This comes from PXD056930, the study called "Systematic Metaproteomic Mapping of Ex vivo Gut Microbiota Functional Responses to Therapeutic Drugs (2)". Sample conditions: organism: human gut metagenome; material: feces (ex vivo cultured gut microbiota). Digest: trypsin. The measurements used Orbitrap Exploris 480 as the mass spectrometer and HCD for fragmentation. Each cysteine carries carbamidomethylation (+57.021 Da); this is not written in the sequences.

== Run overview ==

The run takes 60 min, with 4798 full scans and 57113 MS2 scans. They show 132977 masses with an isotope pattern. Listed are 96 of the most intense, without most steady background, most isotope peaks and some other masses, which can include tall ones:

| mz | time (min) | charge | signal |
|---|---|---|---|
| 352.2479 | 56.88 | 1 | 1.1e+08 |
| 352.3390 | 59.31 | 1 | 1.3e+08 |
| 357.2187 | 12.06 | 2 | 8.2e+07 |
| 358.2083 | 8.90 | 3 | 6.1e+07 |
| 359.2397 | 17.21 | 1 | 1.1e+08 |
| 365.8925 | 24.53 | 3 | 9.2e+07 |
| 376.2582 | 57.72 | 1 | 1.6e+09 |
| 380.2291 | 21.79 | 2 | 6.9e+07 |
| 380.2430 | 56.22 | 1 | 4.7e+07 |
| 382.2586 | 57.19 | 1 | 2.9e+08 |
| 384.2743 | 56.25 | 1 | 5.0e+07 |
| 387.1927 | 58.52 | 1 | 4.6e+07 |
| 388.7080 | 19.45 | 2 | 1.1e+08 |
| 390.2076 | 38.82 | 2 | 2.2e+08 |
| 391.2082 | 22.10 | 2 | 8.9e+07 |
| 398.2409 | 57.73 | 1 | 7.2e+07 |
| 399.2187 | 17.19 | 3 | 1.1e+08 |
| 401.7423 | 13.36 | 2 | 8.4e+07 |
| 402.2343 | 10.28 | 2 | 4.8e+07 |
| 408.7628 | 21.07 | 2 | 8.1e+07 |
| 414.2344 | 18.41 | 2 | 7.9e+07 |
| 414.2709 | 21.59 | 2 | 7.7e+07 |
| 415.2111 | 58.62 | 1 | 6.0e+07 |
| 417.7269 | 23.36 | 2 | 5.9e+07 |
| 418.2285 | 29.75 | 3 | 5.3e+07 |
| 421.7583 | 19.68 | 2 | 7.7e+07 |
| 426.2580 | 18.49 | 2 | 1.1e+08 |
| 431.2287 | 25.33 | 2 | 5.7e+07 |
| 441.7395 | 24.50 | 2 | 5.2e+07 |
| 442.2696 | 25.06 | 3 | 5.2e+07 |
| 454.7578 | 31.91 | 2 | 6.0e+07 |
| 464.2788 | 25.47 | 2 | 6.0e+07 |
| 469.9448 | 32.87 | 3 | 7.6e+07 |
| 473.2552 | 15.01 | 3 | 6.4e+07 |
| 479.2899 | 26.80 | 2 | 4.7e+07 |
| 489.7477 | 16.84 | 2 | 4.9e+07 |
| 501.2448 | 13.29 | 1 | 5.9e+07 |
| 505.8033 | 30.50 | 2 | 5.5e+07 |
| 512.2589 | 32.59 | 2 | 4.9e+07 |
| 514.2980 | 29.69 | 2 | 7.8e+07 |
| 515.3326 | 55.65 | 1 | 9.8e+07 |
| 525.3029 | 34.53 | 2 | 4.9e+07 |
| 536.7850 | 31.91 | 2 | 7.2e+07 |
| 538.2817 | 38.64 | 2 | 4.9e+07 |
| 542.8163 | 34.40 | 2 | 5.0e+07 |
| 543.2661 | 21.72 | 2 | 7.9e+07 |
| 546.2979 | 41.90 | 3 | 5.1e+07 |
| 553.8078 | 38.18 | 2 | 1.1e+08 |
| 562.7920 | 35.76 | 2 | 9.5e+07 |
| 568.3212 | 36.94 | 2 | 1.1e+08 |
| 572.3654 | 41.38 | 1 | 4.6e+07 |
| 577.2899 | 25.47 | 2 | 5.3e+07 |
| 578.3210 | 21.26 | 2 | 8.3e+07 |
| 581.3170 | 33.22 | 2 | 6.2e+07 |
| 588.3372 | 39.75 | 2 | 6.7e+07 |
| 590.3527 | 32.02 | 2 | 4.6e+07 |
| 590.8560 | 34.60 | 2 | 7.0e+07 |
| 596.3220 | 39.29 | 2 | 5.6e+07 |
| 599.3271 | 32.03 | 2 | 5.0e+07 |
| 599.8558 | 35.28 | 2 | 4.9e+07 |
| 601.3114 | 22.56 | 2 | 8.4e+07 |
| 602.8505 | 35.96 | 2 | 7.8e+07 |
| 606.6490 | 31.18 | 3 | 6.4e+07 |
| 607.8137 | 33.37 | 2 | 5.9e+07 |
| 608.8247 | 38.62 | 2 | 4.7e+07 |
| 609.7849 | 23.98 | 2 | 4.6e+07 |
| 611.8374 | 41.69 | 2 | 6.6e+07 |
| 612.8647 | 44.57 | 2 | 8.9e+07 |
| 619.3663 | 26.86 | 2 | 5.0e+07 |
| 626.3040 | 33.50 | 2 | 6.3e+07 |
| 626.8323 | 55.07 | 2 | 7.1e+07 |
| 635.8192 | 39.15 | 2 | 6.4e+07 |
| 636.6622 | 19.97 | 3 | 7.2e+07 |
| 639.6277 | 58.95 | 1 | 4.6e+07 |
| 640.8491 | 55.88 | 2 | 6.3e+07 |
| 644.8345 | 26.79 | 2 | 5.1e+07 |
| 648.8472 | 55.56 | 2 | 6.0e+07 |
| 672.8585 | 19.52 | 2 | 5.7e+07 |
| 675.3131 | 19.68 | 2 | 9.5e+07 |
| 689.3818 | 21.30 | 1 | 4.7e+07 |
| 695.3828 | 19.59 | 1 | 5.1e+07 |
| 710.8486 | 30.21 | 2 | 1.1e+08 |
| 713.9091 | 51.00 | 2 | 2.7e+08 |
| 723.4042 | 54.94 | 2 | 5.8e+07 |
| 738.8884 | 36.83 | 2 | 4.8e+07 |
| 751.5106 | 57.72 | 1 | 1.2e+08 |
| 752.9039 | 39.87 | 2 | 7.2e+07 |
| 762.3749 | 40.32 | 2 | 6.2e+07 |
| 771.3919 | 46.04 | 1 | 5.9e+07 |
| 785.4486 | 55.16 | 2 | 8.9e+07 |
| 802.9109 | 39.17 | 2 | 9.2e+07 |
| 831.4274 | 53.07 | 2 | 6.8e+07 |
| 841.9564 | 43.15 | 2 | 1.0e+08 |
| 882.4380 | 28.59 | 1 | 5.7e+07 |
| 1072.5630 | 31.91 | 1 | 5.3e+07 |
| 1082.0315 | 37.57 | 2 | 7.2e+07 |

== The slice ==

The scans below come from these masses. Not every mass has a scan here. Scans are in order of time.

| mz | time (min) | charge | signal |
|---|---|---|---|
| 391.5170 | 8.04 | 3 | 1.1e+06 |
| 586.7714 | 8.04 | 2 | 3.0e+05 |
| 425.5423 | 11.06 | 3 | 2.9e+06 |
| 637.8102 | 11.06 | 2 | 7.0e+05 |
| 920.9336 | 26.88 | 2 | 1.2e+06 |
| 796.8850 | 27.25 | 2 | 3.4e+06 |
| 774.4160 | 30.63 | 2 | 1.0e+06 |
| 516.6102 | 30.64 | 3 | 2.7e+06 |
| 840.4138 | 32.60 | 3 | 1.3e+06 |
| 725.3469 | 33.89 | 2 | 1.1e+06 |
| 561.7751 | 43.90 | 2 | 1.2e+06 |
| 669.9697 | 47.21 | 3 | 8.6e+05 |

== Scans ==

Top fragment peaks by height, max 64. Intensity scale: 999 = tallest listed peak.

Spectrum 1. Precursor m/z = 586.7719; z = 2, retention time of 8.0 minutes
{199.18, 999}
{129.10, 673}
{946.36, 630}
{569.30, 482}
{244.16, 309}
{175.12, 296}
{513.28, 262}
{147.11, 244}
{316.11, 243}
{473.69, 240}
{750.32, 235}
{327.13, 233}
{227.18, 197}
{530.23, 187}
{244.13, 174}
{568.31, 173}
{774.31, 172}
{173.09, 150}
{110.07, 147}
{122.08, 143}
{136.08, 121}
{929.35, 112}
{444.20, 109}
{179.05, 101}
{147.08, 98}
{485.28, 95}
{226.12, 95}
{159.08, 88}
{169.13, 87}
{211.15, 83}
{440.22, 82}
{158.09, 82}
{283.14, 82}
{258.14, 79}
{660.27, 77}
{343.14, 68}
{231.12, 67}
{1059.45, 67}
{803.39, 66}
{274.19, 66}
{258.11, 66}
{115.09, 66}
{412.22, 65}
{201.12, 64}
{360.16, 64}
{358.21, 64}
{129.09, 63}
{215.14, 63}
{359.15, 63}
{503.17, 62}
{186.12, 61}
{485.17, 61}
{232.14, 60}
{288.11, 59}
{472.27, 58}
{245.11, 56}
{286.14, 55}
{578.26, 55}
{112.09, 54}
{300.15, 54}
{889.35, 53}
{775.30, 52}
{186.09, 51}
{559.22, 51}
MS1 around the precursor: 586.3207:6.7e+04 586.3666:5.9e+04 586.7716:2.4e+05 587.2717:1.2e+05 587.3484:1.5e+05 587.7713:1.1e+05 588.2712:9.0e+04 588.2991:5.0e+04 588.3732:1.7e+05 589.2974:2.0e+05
First choice: IIGDNTDKHC
Reliability: 0.99
Peaks accounted for:
110.07	imm(H)
179.05	y1
199.18	a2
227.18	b2
286.14	int(IGD)
316.11	y2
444.20	y3
473.69	y8++
530.23	y9++
559.22	y4
578.26	prec-NH3++
660.27	y5
774.31	y6
889.35	y7
929.35	y8-NH3
946.36	y8
1059.45	y9

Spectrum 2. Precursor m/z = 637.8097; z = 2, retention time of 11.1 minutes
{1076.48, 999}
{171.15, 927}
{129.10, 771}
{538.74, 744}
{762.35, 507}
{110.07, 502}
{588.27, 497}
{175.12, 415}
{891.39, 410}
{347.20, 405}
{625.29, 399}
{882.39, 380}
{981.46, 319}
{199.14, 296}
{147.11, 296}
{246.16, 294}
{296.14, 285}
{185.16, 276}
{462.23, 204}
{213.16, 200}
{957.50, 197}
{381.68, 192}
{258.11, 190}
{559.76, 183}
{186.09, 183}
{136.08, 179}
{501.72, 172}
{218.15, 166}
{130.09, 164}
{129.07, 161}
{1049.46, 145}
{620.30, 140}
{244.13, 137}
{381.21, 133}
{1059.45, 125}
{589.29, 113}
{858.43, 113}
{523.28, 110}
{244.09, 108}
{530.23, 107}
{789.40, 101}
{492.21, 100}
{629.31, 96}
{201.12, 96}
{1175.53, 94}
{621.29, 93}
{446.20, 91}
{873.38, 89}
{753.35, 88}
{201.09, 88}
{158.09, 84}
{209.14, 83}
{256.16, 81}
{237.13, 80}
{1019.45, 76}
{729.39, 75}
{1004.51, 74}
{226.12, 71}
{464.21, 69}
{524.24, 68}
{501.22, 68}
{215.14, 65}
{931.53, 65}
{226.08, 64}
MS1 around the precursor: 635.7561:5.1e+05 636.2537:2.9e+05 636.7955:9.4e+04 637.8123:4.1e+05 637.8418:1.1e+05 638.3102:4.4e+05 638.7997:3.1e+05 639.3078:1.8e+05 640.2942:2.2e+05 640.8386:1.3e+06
First choice: VVGQEHYDTAR
Reliability: 0.99
Peaks accounted for:
110.07	imm(H)
136.08	imm(Y)
158.09	y1-NH3
171.15	a2
175.12	y1
186.09	int(GQ)
199.14	b2
246.16	y2
256.16	b3
258.11	int(QE)
347.20	y3
381.68	y6++
446.20	y7++
462.23	y4
501.22	y8-H2O++
501.72	y8-NH3++
530.23	y9-NH3++
538.74	y9++
588.27	y10++
625.29	y5
762.35	y6
873.38	y7-H2O
891.39	y7
1019.45	y8
1059.45	y9-NH3
1076.48	y9
1175.53	y10

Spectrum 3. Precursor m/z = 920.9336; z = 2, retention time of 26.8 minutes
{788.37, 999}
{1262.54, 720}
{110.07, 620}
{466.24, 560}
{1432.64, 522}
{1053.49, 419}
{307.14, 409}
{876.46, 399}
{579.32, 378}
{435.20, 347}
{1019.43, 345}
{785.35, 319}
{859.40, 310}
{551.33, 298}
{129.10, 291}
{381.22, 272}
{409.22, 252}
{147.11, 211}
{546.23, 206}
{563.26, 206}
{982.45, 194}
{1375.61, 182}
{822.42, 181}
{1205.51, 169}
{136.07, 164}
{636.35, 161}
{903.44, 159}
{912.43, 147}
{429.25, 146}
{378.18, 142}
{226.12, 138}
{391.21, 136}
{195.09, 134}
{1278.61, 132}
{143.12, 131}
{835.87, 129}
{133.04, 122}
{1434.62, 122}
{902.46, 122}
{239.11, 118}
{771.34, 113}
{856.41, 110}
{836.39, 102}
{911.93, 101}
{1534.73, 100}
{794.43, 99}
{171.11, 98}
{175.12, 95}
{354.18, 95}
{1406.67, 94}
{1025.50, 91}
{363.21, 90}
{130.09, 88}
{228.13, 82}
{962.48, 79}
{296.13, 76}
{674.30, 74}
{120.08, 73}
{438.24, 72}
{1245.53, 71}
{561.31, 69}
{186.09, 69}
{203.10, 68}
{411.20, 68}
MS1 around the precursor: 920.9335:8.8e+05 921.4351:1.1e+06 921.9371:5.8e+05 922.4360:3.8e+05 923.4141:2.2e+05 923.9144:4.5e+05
First choice: GLTHGIGWCAPQQGACK
Reliability: 0.99
Peaks accounted for:
110.07	imm(H)
129.10	y1-H2O
130.09	y1-NH3
133.04	imm(C(cam))
143.12	a2
147.11	y1
171.11	b2
186.09	int(QG)
195.09	int(HG)
226.12	int(PQ)
228.13	int(GIG)
239.11	int(TH)
296.13	int(THG)
307.14	y2
354.18	int(PQQ)
378.18	y3
381.22	a4
391.21	b4-H2O
409.22	b4
411.20	int(PQQG)
435.20	y4
438.24	a5
466.24	b5
546.23	y5-NH3
551.33	a6
561.31	b6-H2O
563.26	y5
579.32	b6
636.35	b7
771.34	y7-NH3
785.35	y14++
788.37	y7
794.43	a8
822.42	b8
835.87	y15++
859.40	y8
982.45	b9
1019.43	y9
1025.50	a10
1053.49	b10
1205.51	y10
1262.54	y11
1278.61	b12
1375.61	y12
1406.67	b13
1432.64	y13
1534.73	b15

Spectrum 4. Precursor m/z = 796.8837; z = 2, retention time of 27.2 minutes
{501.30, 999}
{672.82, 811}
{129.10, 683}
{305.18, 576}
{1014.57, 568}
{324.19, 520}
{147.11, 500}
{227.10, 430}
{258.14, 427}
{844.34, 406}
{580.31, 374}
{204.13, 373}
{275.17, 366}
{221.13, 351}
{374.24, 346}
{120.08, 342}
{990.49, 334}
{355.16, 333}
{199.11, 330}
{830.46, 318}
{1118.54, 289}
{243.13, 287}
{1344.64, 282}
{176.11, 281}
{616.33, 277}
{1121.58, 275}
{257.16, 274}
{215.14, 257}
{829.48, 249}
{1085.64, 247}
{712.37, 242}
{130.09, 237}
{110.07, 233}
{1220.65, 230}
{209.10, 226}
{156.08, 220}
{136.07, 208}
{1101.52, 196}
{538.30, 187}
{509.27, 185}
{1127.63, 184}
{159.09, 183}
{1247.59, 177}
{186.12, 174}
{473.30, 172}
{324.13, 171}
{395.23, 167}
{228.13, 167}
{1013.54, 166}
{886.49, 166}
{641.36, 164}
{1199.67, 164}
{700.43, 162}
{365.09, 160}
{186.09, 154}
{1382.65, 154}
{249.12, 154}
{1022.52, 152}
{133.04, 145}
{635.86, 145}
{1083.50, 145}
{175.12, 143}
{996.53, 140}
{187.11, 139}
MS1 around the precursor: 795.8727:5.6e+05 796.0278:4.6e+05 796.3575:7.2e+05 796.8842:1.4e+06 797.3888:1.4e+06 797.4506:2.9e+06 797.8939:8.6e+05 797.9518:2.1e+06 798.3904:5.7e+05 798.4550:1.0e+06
First choice: FTPEQCTIDPVTGK
Reliability: 0.99
Peaks accounted for:
120.08	imm(F)
129.10	y1-H2O
130.09	y1-NH3
133.04	imm(C(cam))
147.11	y1
186.12	y2-H2O
187.11	y2-NH3
204.13	y2
221.13	a2
249.12	b2
258.14	int(VTG)
305.18	y3
355.16	int(PEQ)
501.30	y5
672.82	y12++
830.46	y8
990.49	y9
1101.52	y10-NH3
1118.54	y10
1247.59	y11
1344.64	y12

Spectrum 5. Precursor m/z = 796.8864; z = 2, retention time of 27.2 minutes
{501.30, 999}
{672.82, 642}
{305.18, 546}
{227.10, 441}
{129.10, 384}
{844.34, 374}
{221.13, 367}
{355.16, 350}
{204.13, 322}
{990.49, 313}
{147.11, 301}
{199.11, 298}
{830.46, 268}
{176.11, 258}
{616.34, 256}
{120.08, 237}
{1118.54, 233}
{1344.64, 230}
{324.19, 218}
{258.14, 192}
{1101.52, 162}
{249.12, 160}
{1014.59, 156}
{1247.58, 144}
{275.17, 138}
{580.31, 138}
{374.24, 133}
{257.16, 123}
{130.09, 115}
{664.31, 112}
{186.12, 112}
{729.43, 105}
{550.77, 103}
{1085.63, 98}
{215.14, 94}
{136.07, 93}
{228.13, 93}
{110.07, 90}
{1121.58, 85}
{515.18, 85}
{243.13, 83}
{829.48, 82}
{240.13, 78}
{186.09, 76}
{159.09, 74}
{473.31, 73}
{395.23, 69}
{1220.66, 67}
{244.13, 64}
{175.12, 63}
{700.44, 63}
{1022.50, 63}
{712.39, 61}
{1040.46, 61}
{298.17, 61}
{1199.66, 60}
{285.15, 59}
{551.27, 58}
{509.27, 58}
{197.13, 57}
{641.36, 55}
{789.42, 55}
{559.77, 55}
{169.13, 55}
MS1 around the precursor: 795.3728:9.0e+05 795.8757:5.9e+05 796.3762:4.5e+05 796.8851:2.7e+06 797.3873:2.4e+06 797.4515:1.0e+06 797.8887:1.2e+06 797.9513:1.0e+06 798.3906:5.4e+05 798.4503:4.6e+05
Same precursor as scan 4 and at about the same time. The peaks in common include scan 4's y3, y5, y8, y9, y10, y11, y12 and y12++.
First choice: FTPEQCTIDPVTGK
Reliability: 0.99
Peaks accounted for:
120.08	imm(F)
129.10	y1-H2O
130.09	y1-NH3
147.11	y1
169.13	int(PV-CO)
186.12	y2-H2O
197.13	int(PV)
199.11	int(TP)
204.13	y2
215.14	int(TI)
221.13	a2
227.10	int(PE)
240.13	int(VTG-H2O)
249.12	b2
258.14	int(VTG)
298.17	int(PVT)
305.18	y3
355.16	int(PEQ)
501.30	y5
550.77	y10-H2O++
551.27	y10-NH3++
559.77	y10++
664.31	y12-NH3++
672.82	y12++
830.46	y8
990.49	y9
1101.52	y10-NH3
1118.54	y10
1247.58	y11
1344.64	y12

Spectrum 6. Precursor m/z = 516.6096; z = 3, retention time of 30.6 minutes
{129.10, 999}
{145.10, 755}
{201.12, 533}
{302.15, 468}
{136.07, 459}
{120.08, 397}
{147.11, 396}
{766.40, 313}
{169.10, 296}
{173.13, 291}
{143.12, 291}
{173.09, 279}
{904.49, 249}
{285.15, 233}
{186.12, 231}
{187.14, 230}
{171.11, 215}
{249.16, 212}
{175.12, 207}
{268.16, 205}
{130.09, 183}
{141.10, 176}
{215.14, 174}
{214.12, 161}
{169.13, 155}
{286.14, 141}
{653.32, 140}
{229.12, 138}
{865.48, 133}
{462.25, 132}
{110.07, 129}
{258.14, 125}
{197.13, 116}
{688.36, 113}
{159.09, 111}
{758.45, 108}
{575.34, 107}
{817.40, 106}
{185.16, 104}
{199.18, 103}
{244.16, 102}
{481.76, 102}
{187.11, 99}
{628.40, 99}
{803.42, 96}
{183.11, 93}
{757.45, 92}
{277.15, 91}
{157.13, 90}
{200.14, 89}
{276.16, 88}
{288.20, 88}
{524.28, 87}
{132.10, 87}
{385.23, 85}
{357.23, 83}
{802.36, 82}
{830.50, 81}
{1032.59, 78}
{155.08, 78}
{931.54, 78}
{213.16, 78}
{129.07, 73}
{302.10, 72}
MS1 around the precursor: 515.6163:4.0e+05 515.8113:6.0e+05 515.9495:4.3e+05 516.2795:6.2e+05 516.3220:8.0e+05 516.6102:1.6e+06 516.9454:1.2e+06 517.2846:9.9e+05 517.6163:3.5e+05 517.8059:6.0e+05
First choice: TADDIKTEVLSVEK
Reliability: 0.99
Peaks accounted for:
129.10	y1-H2O
130.09	y1-NH3
145.10	a2
147.11	y1
155.08	b2-H2O
173.09	b2
258.14	y2-H2O
276.16	y2
302.10	int(ADD)
462.25	y4
575.34	y5
688.36	y12++
904.49	y8
1032.59	y9

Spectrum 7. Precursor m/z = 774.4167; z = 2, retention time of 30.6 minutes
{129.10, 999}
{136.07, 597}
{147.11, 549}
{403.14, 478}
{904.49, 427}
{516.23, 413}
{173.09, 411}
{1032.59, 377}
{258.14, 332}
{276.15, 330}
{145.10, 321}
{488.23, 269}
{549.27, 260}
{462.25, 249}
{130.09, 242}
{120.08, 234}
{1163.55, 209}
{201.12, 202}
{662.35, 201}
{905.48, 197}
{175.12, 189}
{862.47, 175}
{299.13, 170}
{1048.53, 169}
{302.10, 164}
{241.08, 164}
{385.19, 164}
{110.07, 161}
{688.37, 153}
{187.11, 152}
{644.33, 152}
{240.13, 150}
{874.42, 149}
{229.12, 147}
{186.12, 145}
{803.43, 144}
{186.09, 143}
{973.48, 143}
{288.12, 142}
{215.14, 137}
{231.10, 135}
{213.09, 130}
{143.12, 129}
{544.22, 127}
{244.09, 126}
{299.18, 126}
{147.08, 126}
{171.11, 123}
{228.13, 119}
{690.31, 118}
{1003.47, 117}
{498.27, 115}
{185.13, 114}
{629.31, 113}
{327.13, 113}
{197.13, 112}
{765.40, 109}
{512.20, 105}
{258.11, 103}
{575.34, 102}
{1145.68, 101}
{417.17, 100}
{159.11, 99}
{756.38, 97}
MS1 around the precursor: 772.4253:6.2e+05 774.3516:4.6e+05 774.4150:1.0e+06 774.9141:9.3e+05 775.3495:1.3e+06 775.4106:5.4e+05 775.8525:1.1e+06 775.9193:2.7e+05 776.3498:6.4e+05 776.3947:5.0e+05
Same neutral mass as scan 6, in a different charge state and at about the same time. Recurring here: scan 6's b2, y1, y2, y4, y5, y8, y9 and y12++.
First choice: TADDIKTEVLSVEK
Reliability: 0.99
Peaks accounted for:
129.10	y1-H2O
130.09	y1-NH3
145.10	a2
147.11	y1
173.09	b2
258.14	y2-H2O
276.15	y2
288.12	b3
302.10	int(ADD)
403.14	b4
462.25	y4
488.23	a5
516.23	b5
575.34	y5
644.33	b6
688.37	y12++
765.40	prec-H2O++
874.42	b8
904.49	y8
973.48	b9
1032.59	y9
1145.68	y10

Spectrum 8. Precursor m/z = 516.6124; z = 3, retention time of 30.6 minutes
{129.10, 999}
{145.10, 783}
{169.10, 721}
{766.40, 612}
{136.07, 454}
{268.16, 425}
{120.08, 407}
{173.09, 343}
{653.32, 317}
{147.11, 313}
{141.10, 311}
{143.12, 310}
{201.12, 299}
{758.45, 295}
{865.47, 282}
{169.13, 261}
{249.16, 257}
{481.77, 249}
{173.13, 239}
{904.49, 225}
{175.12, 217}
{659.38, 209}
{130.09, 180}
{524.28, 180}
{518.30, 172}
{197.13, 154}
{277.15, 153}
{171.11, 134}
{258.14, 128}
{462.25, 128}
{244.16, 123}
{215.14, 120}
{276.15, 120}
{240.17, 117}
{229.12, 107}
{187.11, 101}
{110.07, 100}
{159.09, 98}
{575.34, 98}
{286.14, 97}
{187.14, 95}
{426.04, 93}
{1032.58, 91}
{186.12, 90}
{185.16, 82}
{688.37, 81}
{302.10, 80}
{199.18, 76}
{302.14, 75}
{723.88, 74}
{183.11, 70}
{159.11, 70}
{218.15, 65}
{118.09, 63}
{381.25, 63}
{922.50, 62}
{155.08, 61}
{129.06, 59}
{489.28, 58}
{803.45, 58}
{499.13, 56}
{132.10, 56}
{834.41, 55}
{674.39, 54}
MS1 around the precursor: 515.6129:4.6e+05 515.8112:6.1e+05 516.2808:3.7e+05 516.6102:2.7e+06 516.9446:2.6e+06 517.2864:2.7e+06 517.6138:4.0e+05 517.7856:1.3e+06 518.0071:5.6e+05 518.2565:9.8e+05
The same neutral mass as scan 7, at another charge and at about the same time. Recurring here: that scan's b2, y1, y2, y4, y5, y8, y9 and y12++.
First choice: TADDIKTEVLSVEK
Reliability: 0.99
Peaks accounted for:
129.10	y1-H2O
130.09	y1-NH3
145.10	a2
147.11	y1
155.08	b2-H2O
173.09	b2
258.14	y2-H2O
276.15	y2
462.25	y4
575.34	y5
674.39	y6
688.37	y12++
723.88	y13++
803.45	y7
904.49	y8
1032.58	y9

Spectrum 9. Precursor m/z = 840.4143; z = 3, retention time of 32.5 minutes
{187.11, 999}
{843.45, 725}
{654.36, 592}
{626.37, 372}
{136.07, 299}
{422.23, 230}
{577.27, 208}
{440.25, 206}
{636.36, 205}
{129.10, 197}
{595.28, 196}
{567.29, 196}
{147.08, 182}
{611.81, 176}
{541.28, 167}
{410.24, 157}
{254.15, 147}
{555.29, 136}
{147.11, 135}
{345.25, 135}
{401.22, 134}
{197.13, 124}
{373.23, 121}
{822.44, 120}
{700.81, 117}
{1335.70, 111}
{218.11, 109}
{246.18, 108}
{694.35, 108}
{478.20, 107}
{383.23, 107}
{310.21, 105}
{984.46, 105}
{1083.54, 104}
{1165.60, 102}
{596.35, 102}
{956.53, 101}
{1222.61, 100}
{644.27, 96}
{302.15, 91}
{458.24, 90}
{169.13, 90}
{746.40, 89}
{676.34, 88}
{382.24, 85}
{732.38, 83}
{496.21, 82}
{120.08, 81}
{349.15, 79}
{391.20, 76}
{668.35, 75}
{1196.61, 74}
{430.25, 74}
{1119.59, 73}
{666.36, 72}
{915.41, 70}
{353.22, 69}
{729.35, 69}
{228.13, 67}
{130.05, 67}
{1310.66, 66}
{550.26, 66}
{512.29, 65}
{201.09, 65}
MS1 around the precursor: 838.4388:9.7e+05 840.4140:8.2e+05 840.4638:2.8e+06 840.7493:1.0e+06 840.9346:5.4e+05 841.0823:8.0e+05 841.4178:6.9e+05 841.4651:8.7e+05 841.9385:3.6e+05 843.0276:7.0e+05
First choice: QREESVGEEENLYIPPSSSLAGK
Reliability: 0.90
Peaks accounted for:
129.10	y1-H2O
136.07	imm(Y)
147.11	y1
187.11	y2-NH3
391.20	int(NLY)
422.23	y9++
644.27	b11++
700.81	b12++
729.35	b6
746.40	y8
843.45	y9
915.41	b8
956.53	y10
1119.59	y11

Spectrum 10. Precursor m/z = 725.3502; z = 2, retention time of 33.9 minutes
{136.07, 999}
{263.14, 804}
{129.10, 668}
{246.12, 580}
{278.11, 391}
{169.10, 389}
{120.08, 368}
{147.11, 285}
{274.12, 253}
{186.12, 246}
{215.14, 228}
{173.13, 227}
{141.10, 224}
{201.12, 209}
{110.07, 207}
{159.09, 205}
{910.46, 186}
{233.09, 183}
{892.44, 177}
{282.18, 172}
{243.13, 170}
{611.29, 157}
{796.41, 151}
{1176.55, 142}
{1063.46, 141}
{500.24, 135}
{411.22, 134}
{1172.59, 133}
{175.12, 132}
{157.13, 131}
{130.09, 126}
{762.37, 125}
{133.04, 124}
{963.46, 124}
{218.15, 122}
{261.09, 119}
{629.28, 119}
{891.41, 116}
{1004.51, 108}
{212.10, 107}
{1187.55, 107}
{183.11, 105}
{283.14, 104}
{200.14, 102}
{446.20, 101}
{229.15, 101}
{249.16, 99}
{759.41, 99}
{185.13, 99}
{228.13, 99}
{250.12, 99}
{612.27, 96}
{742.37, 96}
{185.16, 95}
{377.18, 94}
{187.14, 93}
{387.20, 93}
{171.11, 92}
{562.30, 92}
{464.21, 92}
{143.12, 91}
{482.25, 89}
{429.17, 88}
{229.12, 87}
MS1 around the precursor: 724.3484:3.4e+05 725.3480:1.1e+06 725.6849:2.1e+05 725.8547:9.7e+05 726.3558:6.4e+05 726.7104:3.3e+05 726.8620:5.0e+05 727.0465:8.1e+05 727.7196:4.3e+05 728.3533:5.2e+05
First choice: YNPALEAEGKNPF
Reliability: 0.99
Peaks accounted for:
120.08	imm(F)
136.07	imm(Y)
250.12	a2
261.09	b2-NH3
263.14	y2
278.11	b2
282.18	int(PAL)
283.14	int(NPA)
377.18	y3
411.22	int(PALE)
429.17	b4-NH3
446.20	b4
562.30	y5
762.37	y7
891.41	y8
1172.59	y11
1187.55	b11

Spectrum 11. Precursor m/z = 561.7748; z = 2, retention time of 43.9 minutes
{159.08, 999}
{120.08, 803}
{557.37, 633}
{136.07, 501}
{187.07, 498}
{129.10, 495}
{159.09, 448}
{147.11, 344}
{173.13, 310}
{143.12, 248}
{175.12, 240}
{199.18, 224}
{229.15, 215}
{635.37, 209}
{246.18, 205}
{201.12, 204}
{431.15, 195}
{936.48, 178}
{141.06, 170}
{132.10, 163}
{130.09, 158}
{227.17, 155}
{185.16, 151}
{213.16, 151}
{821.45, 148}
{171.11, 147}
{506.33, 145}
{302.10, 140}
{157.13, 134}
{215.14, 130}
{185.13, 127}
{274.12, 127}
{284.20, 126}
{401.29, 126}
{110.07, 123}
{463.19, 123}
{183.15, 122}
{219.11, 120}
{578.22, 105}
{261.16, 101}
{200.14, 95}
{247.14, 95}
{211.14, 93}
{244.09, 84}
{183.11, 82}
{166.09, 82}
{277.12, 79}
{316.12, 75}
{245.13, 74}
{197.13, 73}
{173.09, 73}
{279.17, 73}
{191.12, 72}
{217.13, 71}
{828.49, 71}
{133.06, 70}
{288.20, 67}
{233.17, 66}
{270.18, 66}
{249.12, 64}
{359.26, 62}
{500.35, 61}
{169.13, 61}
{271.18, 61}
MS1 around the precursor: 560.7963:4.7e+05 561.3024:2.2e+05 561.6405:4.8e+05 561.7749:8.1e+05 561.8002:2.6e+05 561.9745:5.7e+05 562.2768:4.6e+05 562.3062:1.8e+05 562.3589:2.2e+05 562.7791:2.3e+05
First choice: DADWEFIVK
Reliability: 0.99
Peaks accounted for:
120.08	imm(F)
129.10	y1-H2O
130.09	y1-NH3
147.11	y1
159.08	a2
159.09	imm(W)
187.07	b2
229.15	y2-NH3
246.18	y2
359.26	y3
431.15	int(DWE)
463.19	int(WEF)
506.33	y4
578.22	int(DWEF)
635.37	y5
821.45	y6
936.48	y7

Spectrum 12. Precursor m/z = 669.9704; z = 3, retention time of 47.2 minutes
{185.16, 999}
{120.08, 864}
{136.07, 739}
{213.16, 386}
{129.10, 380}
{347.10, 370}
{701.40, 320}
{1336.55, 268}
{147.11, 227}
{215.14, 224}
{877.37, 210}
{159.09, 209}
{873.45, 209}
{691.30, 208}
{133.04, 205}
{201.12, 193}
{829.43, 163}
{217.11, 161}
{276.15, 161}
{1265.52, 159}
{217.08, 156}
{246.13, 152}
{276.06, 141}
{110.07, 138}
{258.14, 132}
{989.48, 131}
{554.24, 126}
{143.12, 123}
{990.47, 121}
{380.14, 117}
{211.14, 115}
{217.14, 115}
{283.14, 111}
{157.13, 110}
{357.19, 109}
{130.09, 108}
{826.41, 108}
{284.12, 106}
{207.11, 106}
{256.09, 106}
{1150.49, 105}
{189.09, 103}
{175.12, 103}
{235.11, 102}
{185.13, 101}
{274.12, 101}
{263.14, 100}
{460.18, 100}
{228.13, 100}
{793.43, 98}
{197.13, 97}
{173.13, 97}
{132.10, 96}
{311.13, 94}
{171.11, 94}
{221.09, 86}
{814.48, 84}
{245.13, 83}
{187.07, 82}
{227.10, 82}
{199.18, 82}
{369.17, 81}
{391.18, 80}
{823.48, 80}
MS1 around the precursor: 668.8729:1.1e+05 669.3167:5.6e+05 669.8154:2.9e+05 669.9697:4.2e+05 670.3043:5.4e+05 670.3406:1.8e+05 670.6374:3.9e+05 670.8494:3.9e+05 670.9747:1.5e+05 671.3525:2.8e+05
First choice: VIADCIADCIWHYDEK
Reliability: 0.99
Peaks accounted for:
110.07	imm(H)
129.10	y1-H2O
130.09	y1-NH3
133.04	imm(C(cam))
136.07	imm(Y)
147.11	y1
159.09	imm(W)
185.16	a2
213.16	b2
258.14	y2-H2O
276.15	y2
347.10	int(ADC)
391.18	y3
460.18	int(IADC)
554.24	y4
691.30	y5
877.37	y6
990.47	y7
1150.49	y8
1265.52	y9
1336.55	y10

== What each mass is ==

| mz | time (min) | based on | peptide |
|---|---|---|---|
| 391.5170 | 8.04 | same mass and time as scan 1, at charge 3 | IIGDNTDKHC |
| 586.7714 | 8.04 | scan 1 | IIGDNTDKHC |
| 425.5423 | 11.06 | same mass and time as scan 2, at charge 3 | VVGQEHYDTAR |
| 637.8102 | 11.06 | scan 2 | VVGQEHYDTAR |
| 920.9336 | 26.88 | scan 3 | GLTHGIGWCAPQQGACK |
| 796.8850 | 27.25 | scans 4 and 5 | FTPEQCTIDPVTGK |
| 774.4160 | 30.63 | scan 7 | TADDIKTEVLSVEK |
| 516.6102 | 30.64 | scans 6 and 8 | TADDIKTEVLSVEK |
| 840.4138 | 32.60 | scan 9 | QREESVGEEENLYIPPSSSLAGK |
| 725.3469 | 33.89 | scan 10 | YNPALEAEGKNPF |
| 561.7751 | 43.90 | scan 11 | DADWEFIVK |
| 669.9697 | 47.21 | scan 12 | VIADCIADCIWHYDEK |